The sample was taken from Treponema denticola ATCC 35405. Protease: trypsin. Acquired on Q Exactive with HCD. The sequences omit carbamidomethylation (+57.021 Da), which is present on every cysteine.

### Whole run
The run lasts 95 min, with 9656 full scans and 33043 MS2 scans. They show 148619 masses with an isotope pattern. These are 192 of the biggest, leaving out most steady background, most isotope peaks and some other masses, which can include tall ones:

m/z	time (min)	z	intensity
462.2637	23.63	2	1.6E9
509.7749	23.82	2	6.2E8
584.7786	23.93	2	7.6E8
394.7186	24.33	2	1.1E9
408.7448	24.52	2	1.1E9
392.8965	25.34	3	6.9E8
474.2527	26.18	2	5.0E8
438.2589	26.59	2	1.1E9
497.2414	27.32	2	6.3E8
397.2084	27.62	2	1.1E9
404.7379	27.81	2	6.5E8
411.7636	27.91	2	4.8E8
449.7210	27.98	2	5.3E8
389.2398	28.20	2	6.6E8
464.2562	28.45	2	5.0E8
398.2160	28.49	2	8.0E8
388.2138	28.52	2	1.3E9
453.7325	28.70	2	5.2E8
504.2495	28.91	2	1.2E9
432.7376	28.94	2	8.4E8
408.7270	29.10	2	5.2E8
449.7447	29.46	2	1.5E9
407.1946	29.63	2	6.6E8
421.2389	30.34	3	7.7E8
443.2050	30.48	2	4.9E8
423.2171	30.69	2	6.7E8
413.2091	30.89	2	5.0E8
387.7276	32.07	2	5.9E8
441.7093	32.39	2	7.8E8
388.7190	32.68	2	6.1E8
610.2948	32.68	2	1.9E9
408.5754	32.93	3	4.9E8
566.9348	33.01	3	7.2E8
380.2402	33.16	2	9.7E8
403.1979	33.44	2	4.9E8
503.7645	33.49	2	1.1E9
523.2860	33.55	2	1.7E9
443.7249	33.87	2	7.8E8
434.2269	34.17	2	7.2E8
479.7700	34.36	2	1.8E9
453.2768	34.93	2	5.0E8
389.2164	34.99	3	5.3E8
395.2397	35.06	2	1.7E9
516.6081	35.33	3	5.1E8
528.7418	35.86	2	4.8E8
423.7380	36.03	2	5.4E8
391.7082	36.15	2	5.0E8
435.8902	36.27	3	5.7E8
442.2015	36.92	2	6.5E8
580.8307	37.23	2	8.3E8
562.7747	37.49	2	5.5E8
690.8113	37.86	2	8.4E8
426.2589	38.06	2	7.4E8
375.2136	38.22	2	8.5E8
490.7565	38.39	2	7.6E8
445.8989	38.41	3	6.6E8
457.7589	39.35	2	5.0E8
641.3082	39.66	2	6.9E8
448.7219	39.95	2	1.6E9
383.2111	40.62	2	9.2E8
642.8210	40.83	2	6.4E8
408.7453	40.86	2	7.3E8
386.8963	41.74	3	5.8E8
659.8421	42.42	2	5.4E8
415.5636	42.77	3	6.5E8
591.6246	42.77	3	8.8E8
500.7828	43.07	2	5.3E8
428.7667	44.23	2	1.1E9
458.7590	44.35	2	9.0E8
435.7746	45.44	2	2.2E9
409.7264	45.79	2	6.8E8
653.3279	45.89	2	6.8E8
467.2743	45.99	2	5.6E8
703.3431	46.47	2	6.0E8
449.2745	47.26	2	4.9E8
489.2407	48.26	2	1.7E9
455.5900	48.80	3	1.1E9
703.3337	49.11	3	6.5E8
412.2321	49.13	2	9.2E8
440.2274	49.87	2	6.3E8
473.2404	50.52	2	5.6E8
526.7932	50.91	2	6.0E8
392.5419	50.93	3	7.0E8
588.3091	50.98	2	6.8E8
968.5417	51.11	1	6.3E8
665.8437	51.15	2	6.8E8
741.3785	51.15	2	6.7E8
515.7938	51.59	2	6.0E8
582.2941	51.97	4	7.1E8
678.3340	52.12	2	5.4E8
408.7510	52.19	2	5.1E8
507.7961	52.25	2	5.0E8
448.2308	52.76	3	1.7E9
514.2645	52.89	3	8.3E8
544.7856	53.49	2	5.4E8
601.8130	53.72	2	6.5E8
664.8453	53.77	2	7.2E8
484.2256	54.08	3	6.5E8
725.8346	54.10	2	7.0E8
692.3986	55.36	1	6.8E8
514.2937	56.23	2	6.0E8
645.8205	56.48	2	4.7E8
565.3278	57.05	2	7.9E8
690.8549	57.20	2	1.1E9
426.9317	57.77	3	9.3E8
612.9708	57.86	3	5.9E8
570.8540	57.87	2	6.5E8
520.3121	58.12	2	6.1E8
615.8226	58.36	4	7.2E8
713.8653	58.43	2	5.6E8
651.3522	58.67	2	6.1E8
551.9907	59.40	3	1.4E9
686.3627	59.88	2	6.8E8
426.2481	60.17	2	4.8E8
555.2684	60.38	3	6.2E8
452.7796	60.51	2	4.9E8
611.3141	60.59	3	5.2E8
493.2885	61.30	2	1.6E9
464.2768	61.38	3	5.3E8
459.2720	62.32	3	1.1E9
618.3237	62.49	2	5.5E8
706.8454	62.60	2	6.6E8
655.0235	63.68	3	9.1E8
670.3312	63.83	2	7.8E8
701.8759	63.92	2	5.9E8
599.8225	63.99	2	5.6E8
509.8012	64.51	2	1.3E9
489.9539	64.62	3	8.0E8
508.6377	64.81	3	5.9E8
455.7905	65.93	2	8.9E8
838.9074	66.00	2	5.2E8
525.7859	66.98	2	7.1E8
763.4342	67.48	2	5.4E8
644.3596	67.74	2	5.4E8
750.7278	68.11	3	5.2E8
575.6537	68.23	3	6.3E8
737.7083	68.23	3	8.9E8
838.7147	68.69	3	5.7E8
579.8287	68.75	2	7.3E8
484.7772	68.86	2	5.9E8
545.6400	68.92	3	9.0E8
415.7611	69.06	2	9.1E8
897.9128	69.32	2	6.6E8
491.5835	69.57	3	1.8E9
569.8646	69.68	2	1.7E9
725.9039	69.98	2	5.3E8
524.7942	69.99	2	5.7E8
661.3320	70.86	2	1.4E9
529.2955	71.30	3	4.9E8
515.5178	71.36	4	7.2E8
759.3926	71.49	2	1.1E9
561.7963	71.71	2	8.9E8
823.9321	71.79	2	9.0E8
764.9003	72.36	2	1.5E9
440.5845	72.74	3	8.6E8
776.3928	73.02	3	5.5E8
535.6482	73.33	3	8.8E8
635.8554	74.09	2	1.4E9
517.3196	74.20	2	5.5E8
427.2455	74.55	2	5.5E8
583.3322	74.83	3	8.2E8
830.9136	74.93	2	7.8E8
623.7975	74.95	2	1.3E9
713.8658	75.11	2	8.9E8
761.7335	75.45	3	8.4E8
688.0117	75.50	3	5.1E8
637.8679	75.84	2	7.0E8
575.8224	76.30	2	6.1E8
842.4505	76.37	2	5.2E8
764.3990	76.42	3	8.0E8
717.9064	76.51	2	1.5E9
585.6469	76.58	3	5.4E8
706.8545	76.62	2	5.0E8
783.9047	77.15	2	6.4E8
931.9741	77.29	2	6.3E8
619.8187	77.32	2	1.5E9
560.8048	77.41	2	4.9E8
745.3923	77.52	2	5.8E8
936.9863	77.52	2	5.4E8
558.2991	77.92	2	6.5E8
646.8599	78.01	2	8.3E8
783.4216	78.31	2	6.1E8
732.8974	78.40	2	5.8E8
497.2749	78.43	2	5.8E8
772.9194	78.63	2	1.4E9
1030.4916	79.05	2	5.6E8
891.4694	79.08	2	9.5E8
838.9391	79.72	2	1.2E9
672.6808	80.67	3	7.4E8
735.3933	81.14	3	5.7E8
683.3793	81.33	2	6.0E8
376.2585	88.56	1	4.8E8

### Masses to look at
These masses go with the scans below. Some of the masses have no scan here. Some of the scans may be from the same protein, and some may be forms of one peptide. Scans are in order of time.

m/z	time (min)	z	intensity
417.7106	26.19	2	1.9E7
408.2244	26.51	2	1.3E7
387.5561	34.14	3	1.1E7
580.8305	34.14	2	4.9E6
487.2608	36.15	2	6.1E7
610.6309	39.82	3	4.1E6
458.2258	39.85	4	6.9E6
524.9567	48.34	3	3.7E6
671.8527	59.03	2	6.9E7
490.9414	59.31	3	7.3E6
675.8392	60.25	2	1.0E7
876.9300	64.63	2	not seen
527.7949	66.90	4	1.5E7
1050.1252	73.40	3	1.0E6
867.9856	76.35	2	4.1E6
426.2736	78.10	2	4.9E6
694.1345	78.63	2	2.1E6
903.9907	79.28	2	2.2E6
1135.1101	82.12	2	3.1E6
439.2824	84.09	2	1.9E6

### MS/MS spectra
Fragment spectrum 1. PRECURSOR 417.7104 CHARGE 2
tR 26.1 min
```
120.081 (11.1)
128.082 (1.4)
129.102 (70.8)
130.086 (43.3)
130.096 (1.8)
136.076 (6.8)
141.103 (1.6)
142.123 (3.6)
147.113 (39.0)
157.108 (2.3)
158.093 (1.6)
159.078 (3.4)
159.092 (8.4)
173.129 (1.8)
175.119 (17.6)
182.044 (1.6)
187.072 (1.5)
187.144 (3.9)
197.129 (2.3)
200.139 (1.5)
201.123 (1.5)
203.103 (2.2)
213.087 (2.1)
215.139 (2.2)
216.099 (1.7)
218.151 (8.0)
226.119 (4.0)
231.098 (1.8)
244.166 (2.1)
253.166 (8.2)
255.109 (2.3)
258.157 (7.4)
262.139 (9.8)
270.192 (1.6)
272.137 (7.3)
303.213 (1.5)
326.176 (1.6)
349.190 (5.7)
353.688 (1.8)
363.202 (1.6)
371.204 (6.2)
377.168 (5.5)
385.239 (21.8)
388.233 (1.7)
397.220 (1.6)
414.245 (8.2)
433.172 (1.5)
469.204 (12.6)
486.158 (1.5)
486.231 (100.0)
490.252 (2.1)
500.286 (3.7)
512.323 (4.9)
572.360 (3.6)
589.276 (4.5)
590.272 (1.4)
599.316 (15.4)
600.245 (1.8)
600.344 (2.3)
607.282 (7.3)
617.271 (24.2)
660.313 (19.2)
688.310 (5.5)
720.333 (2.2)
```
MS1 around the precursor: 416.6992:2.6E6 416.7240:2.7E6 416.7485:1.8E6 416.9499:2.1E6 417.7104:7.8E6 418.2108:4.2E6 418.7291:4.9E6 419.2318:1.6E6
Potential peptides:
- RDVDMAK (98%)
Labelled peaks: 147.113 y1 | 218.151 y2 | 349.190 y3 | 272.137 b2 | 371.204 b3 | 486.231 b4 | 617.271 b5 | 688.310 b6 | 129.102 y1-H2O | 130.086 y1-NH3 | 200.139 y2-H2O | 201.123 y2-NH3 | 255.109 b2-NH3 | 469.204 b4-NH3 | 600.245 b5-NH3 | 589.276 a5 | 660.313 a6

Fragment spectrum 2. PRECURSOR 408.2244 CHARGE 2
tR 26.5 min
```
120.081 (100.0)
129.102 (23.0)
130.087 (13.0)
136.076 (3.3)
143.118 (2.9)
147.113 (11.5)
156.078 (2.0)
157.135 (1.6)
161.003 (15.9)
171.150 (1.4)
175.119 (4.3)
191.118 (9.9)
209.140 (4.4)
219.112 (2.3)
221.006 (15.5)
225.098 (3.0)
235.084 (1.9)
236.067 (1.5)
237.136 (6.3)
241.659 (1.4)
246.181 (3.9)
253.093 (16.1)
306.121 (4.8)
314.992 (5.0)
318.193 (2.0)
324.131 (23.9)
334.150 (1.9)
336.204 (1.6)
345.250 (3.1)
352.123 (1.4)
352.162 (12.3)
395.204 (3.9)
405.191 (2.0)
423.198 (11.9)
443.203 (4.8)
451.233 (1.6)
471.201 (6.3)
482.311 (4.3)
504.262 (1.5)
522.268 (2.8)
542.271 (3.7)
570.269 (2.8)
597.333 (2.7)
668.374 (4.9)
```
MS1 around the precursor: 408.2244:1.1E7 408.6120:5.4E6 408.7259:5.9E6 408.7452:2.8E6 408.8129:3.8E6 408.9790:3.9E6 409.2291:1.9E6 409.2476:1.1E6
Potential peptides:
- FADHVVK (99%)
Labelled peaks: 147.113 y1 | 246.181 y2 | 345.250 y3 | 482.311 y4 | 241.659 y4²⁺ | 597.333 y5 | 668.374 y6 | 219.112 b2 | 471.201 b4 | 570.269 b5 | 129.102 y1-H2O | 130.087 y1-NH3 | 191.118 a2 | 443.203 a4 | 542.271 a5 | 209.140 internal-HV-CO | 225.098 internal-DH-CO | 237.136 internal-HV | 253.093 internal-DH | 324.131 internal-ADH | 336.204 internal-HVV | 352.162 internal-DHV | 423.198 internal-ADHV | 451.233 internal-DHVV | 120.081 Imm-F

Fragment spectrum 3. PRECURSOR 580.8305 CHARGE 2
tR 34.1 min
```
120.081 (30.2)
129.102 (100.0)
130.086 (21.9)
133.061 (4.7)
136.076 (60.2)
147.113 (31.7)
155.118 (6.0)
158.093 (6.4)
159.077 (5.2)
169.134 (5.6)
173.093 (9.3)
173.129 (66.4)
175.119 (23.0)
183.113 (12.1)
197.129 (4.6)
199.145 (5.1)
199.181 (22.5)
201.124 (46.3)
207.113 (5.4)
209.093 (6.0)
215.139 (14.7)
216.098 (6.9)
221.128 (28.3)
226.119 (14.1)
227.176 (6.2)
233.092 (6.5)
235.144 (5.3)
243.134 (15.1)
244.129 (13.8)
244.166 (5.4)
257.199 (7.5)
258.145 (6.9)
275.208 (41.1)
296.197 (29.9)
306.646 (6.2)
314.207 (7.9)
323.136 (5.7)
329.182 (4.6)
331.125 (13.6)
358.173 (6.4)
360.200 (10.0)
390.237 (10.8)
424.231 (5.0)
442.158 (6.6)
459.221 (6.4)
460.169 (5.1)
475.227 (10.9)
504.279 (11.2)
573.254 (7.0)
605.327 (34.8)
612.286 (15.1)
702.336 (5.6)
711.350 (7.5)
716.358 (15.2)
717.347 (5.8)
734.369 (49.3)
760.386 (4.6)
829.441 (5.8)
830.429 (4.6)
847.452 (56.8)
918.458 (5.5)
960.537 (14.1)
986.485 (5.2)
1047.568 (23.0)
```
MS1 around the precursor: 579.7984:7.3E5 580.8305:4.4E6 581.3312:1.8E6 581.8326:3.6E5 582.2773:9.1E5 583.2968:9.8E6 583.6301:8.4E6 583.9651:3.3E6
Potential peptides:
- ISIIETNDKK (99%)
Labelled peaks: 147.113 y1 | 275.208 y2 | 390.237 y3 | 504.279 y4 | 605.327 y5 | 734.369 y6 | 847.452 y7 | 424.231 y7²⁺ | 960.537 y8 | 1047.568 y9 | 201.124 b2 | 314.207 b3 | 129.102 y1-H2O | 130.086 y1-NH3 | 257.199 y2-H2O | 716.358 y6-H2O | 717.347 y6-NH3 | 829.441 y7-H2O | 830.429 y7-NH3 | 183.113 b2-H2O | 296.197 b3-H2O | 173.129 a2 | 199.181 internal-II-CO | 215.139 internal-IE-CO | 216.098 internal-TN | 227.176 internal-II | 243.134 internal-IE | 244.129 internal-DK | 331.125 internal-TND | 358.173 internal-NDK | 459.221 internal-TNDK | 460.169 internal-ETND

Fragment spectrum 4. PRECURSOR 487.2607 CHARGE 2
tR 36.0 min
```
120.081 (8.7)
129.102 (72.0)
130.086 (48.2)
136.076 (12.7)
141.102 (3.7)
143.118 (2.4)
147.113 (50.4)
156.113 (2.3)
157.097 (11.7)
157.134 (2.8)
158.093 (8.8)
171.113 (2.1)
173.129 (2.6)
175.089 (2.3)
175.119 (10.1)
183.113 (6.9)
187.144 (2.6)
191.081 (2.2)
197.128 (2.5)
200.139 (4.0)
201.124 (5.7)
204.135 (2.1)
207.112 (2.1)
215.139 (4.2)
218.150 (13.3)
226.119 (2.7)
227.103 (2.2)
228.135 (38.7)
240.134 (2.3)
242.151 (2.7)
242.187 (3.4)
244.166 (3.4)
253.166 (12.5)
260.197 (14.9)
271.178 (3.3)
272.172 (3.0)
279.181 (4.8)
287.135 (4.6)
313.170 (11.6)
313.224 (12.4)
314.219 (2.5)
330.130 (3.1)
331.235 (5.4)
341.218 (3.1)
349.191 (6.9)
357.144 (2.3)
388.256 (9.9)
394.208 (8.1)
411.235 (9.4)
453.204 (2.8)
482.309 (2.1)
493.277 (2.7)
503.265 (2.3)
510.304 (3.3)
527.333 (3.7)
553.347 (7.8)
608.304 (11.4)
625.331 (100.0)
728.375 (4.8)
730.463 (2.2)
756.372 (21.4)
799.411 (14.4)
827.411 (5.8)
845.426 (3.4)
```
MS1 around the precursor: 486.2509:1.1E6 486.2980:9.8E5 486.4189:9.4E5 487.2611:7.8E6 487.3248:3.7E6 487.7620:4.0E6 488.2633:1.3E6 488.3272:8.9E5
Against scan 1, the neutral mass is about 139.10 Da heavier. The peaks in common include that scan's y1, y2 and y3. Moved by the same mass: scan 1's b2 to 411.235 (b3 here), b3 to 510.304 (b4 here), b4 to 625.331 (b5 here), b5 to 756.372 (b6 here), b6 to 827.411 (b7 here).
Potential peptides:
- [+26.0157]-IRDVDMAK (85%)
Labelled peaks: 147.113 y1 | 218.150 y2 | 349.191 y3 | 411.235 b3 | 510.304 b4 | 625.331 b5 | 313.170 b5²⁺ | 756.372 b6 | 827.411 b7 | 129.102 y1-H2O | 130.086 y1-NH3 | 200.139 y2-H2O | 201.124 y2-NH3 | 279.181 b2-NH3 | 394.208 b3-NH3 | 493.277 b4-NH3 | 608.304 b5-NH3 | 482.309 a4 | 728.375 a6 | 799.411 a7 | 330.130 internal-DVD

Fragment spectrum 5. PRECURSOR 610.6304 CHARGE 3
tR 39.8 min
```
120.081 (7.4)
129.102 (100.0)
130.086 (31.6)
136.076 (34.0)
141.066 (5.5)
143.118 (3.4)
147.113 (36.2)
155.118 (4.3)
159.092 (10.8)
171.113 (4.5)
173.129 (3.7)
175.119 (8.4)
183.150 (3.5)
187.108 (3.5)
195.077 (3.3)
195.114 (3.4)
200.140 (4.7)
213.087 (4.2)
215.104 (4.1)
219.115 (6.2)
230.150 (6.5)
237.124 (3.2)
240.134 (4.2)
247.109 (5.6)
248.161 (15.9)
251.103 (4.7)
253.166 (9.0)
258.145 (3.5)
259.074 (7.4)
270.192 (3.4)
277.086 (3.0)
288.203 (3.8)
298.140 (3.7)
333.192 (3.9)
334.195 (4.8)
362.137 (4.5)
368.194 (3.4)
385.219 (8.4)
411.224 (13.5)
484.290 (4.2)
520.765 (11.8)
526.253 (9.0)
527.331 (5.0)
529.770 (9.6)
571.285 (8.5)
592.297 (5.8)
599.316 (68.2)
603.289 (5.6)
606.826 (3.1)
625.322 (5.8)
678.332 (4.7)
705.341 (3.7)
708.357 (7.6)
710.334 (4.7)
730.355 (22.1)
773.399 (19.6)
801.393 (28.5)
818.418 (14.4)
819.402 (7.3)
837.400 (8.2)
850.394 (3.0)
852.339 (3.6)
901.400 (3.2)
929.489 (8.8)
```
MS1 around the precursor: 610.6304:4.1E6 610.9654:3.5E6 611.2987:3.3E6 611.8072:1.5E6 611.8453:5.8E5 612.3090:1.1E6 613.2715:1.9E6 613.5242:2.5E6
Potential peptides:
- IRDVDMAKEM[+15.9949]VDYTK (99%)
Labelled peaks: 147.113 y1 | 248.161 y2 | 411.224 y3 | 526.253 y4 | 625.322 y5 | 901.400 y7 | 270.192 b2 | 385.219 b3 | 484.290 b4 | 599.316 b5 | 730.355 b6 | 801.393 b7 | 929.489 b8 | 529.770 b9²⁺ | 603.289 b10²⁺ | 710.334 b12²⁺ | 129.102 y1-H2O | 130.086 y1-NH3 | 230.150 y2-H2O | 708.357 y6-CH4SO | 837.400 y7-CH4SO | 850.394 y14-NH3²⁺ | 253.166 b2-NH3 | 368.194 b3-NH3 | 520.765 b9-H2O²⁺ | 773.399 a7 | 187.108 internal-DV-CO | 200.140 internal-AK | 215.104 internal-DV | 240.134 internal-KE-H2O | 258.145 internal-KE | 259.074 internal-EM[+15.9949]-H2O | 277.086 internal-EM[+15.9949] | 362.137 internal-M[+15.9949]VD | 136.076 Imm-Y

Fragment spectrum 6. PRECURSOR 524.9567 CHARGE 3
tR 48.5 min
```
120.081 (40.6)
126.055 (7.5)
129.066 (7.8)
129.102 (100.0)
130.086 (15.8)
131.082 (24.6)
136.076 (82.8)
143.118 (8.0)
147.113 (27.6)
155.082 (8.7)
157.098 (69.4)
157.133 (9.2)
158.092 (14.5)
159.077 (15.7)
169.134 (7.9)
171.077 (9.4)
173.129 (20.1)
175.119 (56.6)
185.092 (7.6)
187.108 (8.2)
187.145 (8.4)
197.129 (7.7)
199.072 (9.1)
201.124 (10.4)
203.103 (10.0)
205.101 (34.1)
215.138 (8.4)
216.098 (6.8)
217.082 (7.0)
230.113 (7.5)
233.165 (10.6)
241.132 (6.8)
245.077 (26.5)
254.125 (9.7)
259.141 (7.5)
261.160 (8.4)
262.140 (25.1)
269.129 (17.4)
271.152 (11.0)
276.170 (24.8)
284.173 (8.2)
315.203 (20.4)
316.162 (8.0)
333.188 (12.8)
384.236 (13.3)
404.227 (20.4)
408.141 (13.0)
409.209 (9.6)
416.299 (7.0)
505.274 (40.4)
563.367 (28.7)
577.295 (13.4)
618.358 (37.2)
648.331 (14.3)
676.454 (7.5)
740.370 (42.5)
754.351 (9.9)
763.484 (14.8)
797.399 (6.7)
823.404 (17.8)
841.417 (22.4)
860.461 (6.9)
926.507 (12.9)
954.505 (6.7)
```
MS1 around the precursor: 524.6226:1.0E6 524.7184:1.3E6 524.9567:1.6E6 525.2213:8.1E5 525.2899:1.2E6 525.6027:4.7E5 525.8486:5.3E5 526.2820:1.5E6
Potential peptides:
- NRIPSGDTILTAGTR at M+1 (99%)
Labelled peaks: 175.119 y1 | 276.170 y2 | 333.188 y3 | 404.227 y4 | 505.274 y5 | 618.358 y6 | 271.152 b2 | 384.236 b3 | 740.370 b7 | 841.417 b8 | 954.505 b9 | 158.092 y1-NH3 | 259.141 y2-NH3 | 316.162 y3-NH3 | 254.125 b2-NH3 | 823.404 b8-H2O | 926.507 a9 | 230.113 internal-TAG

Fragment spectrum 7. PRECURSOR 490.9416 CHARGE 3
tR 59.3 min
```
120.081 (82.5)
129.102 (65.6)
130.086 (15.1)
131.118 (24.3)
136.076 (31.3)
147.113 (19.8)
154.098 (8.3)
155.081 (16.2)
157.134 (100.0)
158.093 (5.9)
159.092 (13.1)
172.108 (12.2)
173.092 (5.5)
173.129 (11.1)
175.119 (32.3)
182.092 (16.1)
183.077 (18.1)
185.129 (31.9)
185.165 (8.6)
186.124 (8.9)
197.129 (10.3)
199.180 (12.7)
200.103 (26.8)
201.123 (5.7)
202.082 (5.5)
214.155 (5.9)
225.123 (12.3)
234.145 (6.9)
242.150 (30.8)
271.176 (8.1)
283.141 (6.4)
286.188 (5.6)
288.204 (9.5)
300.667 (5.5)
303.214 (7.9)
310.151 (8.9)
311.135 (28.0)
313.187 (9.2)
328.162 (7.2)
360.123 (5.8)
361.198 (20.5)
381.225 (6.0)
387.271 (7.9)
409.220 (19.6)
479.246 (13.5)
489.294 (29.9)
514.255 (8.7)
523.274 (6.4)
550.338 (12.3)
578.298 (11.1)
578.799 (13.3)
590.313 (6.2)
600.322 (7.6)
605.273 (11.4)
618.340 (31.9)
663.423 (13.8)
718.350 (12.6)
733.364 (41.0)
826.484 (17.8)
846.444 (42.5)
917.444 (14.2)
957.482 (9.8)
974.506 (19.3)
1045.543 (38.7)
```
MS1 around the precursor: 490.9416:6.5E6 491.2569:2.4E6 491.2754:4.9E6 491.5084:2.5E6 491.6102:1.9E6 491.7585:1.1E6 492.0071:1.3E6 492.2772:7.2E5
Potential peptides:
- ALIQAQLDEWRK (99%)
Labelled peaks: 147.113 y1 | 303.214 y2 | 489.294 y3 | 618.340 y4 | 733.364 y5 | 846.444 y6 | 974.506 y7 | 1045.543 y8 | 523.274 y8²⁺ | 185.129 b2 | 129.102 y1-H2O | 130.086 y1-NH3 | 286.188 y2-NH3 | 600.322 y4-H2O | 300.667 y4-H2O²⁺ | 957.482 y7-NH3 | 479.246 y7-NH3²⁺ | 578.298 y9-H2O²⁺ | 157.134 a2 | 313.187 internal-IQA | 328.162 internal-QAQ | 159.092 Imm-W | 578.799 y9-H2O²⁺ 13C

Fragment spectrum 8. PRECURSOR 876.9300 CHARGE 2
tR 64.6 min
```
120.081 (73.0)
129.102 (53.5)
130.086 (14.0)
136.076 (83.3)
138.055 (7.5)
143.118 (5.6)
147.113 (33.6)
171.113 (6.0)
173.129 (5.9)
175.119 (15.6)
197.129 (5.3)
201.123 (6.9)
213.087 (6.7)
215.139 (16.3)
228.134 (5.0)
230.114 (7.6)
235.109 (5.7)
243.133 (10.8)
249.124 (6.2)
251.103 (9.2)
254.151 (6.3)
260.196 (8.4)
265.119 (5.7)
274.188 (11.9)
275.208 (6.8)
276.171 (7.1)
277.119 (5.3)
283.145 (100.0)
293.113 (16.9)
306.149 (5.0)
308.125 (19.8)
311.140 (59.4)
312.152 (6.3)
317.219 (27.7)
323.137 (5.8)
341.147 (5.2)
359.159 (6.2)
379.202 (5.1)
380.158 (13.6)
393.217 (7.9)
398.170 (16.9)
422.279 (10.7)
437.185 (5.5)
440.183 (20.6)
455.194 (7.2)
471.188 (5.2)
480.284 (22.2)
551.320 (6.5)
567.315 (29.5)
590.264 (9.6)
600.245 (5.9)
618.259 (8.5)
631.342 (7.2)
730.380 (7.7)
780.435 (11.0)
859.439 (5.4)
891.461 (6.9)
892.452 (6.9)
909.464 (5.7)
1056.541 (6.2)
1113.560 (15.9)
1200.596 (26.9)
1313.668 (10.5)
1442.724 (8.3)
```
Potential peptides:
- FYELSGFETQEFKK (99%)
Labelled peaks: 147.113 y1 | 275.208 y2 | 422.279 y3 | 551.320 y4 | 780.435 y6 | 909.464 y7 | 1056.541 y8 | 1113.560 y9 | 1200.596 y10 | 1313.668 y11 | 1442.724 y12 | 311.140 b2 | 440.183 b3 | 129.102 y1-H2O | 130.086 y1-NH3 | 891.461 y7-H2O | 892.452 y7-NH3 | 283.145 a2 | 173.129 internal-LS-CO | 201.123 internal-LS | 215.139 internal-EL-CO | 230.114 internal-TQ | 243.133 internal-EL | 249.124 internal-FE-CO | 265.119 internal-YE-CO | 276.171 internal-FK | 277.119 internal-FE | 293.113 internal-YE | 341.147 internal-ETQ-H2O | 359.159 internal-ETQ | 120.081 Imm-F | 136.076 Imm-Y

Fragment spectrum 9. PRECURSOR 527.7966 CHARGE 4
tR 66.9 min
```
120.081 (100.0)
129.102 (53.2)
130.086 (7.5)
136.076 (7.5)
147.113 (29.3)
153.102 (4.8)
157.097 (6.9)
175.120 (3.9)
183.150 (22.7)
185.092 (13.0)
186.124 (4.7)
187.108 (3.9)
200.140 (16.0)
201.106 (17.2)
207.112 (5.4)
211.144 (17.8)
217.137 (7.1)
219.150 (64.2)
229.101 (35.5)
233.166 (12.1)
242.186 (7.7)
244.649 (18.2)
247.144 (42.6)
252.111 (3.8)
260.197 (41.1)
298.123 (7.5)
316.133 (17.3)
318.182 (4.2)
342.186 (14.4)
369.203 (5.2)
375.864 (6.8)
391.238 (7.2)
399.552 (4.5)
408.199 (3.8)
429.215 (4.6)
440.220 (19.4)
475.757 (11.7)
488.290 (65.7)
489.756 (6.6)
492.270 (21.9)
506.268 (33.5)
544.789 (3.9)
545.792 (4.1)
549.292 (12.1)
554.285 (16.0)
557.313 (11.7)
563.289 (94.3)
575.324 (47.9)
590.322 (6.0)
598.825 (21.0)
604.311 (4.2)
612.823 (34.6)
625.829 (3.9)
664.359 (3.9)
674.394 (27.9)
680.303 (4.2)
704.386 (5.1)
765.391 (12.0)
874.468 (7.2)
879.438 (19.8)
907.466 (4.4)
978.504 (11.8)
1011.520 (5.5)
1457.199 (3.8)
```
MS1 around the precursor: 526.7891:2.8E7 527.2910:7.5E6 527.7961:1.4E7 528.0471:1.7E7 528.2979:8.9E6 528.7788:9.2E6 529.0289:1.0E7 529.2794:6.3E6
Potential peptides:
- FVAKEELGHNVPLVSPMLK (99%)
Labelled peaks: 147.113 y1 | 260.197 y2 | 391.238 y3 | 488.290 y4 | 244.649 y4²⁺ | 674.394 y6 | 247.144 b2 | 318.182 b3 | 575.324 b5 | 874.468 b8 | 1011.520 b9 | 506.268 b9²⁺ | 563.289 b10²⁺ | 375.864 b10³⁺ | 612.823 b11²⁺ | 129.102 y1-H2O | 130.086 y1-NH3 | 242.186 y2-H2O | 557.313 b5-H2O | 554.285 b10-H2O²⁺ | 604.311 b11-NH3²⁺ | 219.150 a2 | 157.097 internal-SP-CO | 183.150 internal-PL-CO | 185.092 internal-SP | 187.108 internal-VS | 200.140 internal-AK | 201.106 internal-PM-CO | 211.144 internal-PL | 229.101 internal-PM | 252.111 internal-HN | 298.123 internal-SPM-H2O | 316.133 internal-SPM | 342.186 internal-PML | 408.199 internal-GHNV | 429.215 internal-SPML | 120.081 Imm-F

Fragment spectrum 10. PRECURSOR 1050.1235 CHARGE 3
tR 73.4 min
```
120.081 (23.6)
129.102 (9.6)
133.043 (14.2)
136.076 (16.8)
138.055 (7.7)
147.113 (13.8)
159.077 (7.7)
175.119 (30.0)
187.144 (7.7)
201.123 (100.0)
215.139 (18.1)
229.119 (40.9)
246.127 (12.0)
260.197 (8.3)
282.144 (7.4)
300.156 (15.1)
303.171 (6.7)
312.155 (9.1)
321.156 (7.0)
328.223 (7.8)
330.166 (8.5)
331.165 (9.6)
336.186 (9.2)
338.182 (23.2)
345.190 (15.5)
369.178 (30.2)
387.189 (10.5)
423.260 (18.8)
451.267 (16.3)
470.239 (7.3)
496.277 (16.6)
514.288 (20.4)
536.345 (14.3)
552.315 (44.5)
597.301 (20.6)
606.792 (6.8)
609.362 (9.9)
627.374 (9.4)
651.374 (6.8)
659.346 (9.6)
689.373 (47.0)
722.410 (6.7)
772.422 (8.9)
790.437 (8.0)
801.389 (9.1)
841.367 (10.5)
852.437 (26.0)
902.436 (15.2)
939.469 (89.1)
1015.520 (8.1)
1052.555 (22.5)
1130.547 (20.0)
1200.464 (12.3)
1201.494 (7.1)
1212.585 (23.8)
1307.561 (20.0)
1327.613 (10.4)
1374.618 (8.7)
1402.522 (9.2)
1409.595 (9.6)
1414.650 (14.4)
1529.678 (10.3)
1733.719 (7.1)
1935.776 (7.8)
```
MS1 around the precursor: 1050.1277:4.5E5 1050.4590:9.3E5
Potential peptides: unassigned

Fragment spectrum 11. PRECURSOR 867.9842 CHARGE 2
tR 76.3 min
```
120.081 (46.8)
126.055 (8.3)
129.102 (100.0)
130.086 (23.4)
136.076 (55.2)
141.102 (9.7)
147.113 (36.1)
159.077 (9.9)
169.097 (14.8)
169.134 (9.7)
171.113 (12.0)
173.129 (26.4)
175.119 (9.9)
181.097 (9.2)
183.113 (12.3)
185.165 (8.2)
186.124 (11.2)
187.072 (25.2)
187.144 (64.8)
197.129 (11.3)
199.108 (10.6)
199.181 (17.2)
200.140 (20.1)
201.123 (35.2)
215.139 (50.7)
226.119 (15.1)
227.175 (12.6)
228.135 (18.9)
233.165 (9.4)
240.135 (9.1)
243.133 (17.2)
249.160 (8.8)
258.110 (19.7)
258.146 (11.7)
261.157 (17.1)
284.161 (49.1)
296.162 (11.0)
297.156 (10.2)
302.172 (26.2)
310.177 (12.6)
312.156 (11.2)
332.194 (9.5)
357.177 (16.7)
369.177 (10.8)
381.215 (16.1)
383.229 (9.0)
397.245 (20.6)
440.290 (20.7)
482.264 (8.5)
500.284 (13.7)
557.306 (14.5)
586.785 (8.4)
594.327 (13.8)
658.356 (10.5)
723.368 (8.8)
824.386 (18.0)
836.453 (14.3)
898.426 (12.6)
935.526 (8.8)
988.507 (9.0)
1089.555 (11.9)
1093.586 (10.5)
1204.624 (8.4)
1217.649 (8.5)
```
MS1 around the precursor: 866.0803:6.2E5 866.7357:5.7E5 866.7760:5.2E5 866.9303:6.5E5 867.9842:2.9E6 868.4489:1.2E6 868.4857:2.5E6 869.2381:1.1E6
Potential peptides:
- TISLVQSAVLENVAYK (99%)
Labelled peaks: 147.113 y1 | 310.177 y2 | 381.215 y3 | 594.327 y5 | 723.368 y6 | 836.453 y7 | 935.526 y8 | 1093.586 y10 | 215.139 b2 | 302.172 b3 | 129.102 y1-H2O | 130.086 y1-NH3 | 1204.624 y11-NH3 | 197.129 b2-H2O | 284.161 b3-H2O | 397.245 b4-H2O | 187.144 a2 | 240.135 internal-SAV-H2O | 258.146 internal-SAV | 357.177 internal-LEN | 136.076 Imm-Y

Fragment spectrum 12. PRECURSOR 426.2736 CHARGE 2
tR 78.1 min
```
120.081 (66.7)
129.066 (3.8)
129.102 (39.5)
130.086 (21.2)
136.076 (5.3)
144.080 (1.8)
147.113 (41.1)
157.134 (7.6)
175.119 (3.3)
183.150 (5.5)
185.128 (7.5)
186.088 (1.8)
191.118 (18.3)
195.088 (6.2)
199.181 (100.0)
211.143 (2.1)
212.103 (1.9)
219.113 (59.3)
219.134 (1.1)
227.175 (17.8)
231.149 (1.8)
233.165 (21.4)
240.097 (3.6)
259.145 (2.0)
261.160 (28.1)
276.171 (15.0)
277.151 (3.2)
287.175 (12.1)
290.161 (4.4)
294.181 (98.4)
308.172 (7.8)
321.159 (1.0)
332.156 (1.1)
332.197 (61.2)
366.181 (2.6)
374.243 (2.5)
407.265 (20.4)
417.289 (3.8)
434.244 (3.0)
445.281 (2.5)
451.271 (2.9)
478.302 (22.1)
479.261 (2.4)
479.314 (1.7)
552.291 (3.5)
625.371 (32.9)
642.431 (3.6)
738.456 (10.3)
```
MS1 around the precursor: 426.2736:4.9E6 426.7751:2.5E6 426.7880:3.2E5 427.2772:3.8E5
Potential peptides:
- LLFAIFK (99%)
Labelled peaks: 147.113 y1 | 294.181 y2 | 407.265 y3 | 478.302 y4 | 625.371 y5 | 738.456 y6 | 227.175 b2 | 374.243 b3 | 445.281 b4 | 129.102 y1-H2O | 130.086 y1-NH3 | 276.171 y2-H2O | 277.151 y2-NH3 | 199.181 a2 | 417.289 a4 | 157.134 internal-AI-CO | 185.128 internal-AI | 191.118 internal-FA-CO | 219.113 internal-FA | 233.165 internal-LF-CO | 261.160 internal-LF | 332.197 internal-LFA | 120.081 Imm-F

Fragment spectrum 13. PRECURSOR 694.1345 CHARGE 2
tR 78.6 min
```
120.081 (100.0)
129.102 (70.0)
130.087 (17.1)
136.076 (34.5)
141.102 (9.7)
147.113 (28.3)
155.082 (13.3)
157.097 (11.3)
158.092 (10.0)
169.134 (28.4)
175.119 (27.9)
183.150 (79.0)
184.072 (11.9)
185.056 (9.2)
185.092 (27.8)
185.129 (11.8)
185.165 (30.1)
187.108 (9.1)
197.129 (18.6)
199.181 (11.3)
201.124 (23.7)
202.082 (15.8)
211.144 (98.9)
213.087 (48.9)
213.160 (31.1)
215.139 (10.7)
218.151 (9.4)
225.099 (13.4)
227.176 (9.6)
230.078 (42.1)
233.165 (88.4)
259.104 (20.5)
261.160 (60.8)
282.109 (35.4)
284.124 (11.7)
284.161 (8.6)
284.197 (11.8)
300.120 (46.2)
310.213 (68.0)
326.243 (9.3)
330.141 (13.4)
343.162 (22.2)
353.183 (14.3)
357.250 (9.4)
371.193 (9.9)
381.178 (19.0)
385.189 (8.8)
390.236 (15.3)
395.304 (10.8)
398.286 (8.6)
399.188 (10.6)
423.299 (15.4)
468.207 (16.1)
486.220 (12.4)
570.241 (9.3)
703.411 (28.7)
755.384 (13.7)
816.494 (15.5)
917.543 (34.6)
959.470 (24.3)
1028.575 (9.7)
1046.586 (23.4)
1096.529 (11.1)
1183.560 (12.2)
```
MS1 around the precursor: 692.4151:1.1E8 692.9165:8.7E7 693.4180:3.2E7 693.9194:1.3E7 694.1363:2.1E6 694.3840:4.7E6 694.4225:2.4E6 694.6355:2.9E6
Potential peptides: no reliable match

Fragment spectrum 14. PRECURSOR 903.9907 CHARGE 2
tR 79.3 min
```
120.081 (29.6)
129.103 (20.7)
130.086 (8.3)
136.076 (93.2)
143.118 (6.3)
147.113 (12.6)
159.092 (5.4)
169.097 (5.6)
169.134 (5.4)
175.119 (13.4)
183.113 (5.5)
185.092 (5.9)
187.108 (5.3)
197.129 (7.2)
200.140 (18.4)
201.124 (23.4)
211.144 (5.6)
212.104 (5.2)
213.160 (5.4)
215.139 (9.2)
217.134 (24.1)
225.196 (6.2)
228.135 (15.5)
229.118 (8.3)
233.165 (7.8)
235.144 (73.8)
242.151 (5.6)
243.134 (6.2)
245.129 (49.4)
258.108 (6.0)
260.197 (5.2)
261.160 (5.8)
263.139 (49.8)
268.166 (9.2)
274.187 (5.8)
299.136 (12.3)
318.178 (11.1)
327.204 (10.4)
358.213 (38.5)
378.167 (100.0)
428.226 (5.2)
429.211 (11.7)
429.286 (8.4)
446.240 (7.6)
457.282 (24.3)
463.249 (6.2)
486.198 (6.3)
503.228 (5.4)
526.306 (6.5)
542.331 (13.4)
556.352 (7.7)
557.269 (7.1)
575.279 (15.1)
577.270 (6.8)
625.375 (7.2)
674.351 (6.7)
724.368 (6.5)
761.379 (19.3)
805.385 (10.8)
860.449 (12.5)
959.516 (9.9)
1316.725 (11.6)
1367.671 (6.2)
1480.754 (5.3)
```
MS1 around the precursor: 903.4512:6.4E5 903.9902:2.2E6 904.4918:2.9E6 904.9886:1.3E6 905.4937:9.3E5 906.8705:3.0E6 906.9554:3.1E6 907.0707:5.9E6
Potential peptides:
- YVDIPFIVVSVEQNGK (99%)
Labelled peaks: 147.113 y1 | 318.178 y3 | 446.240 y4 | 575.279 y5 | 674.351 y6 | 761.379 y7 | 860.449 y8 | 959.516 y9 | 1316.725 y12 | 263.139 b2 | 378.167 b3 | 129.103 y1-H2O | 130.086 y1-NH3 | 187.108 y2-NH3 | 428.226 y4-H2O | 429.211 y4-NH3 | 557.269 y5-H2O | 245.129 b2-H2O | 235.144 a2 | 201.124 internal-DI-CO | 211.144 internal-IP | 213.160 internal-IV | 229.118 internal-DI | 233.165 internal-FI-CO | 258.108 internal-EQ | 261.160 internal-FI | 358.213 internal-IPF | 457.282 internal-PFIV | 556.352 internal-PFIVV | 120.081 Imm-F | 136.076 Imm-Y

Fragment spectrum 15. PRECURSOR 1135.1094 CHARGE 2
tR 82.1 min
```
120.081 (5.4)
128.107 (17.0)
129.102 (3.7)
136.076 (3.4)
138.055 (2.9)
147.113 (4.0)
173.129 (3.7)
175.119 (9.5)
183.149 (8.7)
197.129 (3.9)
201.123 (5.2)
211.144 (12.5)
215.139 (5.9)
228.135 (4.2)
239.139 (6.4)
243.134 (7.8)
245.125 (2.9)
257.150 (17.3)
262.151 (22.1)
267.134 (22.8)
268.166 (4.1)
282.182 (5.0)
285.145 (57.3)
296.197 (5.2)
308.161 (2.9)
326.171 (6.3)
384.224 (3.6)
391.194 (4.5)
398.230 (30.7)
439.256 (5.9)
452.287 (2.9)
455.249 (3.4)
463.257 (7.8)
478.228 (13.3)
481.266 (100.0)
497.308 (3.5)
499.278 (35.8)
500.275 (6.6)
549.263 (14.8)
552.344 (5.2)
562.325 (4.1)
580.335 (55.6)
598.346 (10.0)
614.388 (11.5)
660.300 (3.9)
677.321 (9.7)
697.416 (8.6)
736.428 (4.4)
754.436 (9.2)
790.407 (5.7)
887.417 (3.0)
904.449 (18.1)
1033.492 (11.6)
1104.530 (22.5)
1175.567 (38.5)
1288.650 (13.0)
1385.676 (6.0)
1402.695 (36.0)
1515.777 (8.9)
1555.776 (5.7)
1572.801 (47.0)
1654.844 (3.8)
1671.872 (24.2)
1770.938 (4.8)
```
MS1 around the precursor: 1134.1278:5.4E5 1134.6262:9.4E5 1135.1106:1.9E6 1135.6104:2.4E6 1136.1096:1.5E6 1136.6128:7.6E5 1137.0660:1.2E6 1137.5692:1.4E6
Potential peptides:
- [+42.0106]-LELTVVGINIAAENLQASESR (85%)
Labelled peaks: 175.119 y1 | 262.151 y2 | 391.194 y3 | 478.228 y4 | 549.263 y5 | 677.321 y6 | 790.407 y7 | 904.449 y8 | 1033.492 y9 | 1104.530 y10 | 1175.567 y11 | 1288.650 y12 | 1402.695 y13 | 1515.777 y14 | 1572.801 y15 | 1671.872 y16 | 1770.938 y17 | 285.145 b2 | 398.230 b3 | 499.278 b4 | 598.346 b5 | 697.416 b6 | 754.436 b7 | 245.125 y2-NH3 | 660.300 y6-NH3 | 887.417 y8-NH3 | 1385.676 y13-NH3 | 1555.776 y15-NH3 | 1654.844 y16-NH3 | 267.134 b2-H2O | 481.266 b4-H2O | 580.335 b5-H2O | 736.428 b7-H2O | 128.107 a1 | 257.150 a2 | 173.129 internal-TV-CO | 197.129 internal-LT-H2O | 201.123 internal-TV | 215.139 internal-LT | 228.135 internal-IN | 243.134 internal-EL | 384.224 internal-VGIN

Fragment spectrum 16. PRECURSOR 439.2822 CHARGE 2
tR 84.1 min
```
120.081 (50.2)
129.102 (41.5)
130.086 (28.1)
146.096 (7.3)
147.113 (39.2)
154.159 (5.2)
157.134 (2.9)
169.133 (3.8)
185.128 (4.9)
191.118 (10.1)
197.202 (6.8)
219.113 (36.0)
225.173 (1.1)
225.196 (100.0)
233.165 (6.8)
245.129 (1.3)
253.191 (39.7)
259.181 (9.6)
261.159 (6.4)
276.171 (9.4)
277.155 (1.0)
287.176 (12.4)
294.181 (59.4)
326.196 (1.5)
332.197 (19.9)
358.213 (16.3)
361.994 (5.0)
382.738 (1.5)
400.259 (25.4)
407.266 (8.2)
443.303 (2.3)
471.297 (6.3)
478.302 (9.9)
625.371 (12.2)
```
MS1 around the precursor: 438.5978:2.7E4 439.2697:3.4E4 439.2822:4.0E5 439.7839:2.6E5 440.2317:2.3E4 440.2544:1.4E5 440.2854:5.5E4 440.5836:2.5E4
Potential peptides:
- [+26.0157]-LLFAIFK (45%)
- [+26.0157]-LLFALFK (45%)
Labelled peaks for the first candidate: 147.113 y1 | 294.181 y2 | 407.266 y3 | 478.302 y4 | 625.371 y5 | 253.191 b2 | 400.259 b3 | 471.297 b4 | 129.102 y1-H2O | 130.086 y1-NH3 | 276.171 y2-H2O | 277.155 y2-NH3 | 225.196 a2 | 443.303 a4 | 157.134 internal-AI-CO | 185.128 internal-AI | 191.118 internal-FA-CO | 219.113 internal-FA | 233.165 internal-LF-CO | 261.159 internal-LF | 332.197 internal-LFA | 120.081 Imm-F

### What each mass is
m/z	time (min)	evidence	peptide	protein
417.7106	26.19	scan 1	RDVDMAK	Flagellin (Q73NZ6)
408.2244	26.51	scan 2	FADHVVK	Acyltransferase family protein (Q73L76)
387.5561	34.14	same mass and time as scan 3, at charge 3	ISIIETNDKK	trkA
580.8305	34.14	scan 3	ISIIETNDKK	trkA
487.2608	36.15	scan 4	[+26.0157]-IRDVDMAK	Flagellin (Q73NZ6)
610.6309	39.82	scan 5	IRDVDMAKEM[+15.9949]VDYTK	Flagellin (Q73NZ6)
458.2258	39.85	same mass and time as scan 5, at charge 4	IRDVDMAKEM[+15.9949]VDYTK	Flagellin (Q73NZ6)
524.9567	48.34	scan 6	NRIPSGDTILTAGTR at M+1	trkA
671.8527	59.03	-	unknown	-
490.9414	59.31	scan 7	ALIQAQLDEWRK	Acyltransferase family protein (Q73L76)
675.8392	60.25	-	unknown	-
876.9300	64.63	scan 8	FYELSGFETQEFKK	trkA
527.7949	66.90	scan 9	FVAKEELGHNVPLVSPMLK	Acyltransferase family protein (Q73L76)
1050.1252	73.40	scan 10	unknown	-
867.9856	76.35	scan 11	TISLVQSAVLENVAYK	trkA
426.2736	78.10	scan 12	LLFAIFK	Acyltransferase family protein (Q73L76)
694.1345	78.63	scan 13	unknown	-
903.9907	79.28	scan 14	YVDIPFIVVSVEQNGK	trkA
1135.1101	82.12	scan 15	[+42.0106]-LELTVVGINIAAENLQASESR	Flagellin (Q73NZ6)
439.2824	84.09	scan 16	[+26.0157]-LLFAIFK (I or L uncertain)	Acyltransferase family protein (Q73L76)

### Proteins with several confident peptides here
- Scans 1, 4, 5 and 15: 4 peptides of Flagellin (TDE_1004, Q73NZ6). These scans cover residues 224-259 of its 286 residues.
- Scans 2, 7, 9, 12 and 16: 4 peptides of Acyltransferase family protein (TDE_1989, Q73L76). These scans cover residues 47-53, 100-118, 141-147 and 237-248 of its 252 residues.
- Scans 3, 6, 8, 11 and 14: 5 peptides of Trk system potassium uptake protein TrkA (trkA, Q73RK1). These scans cover residues 176-206, 219-232, 273-282 and 342-357 of its 466 residues.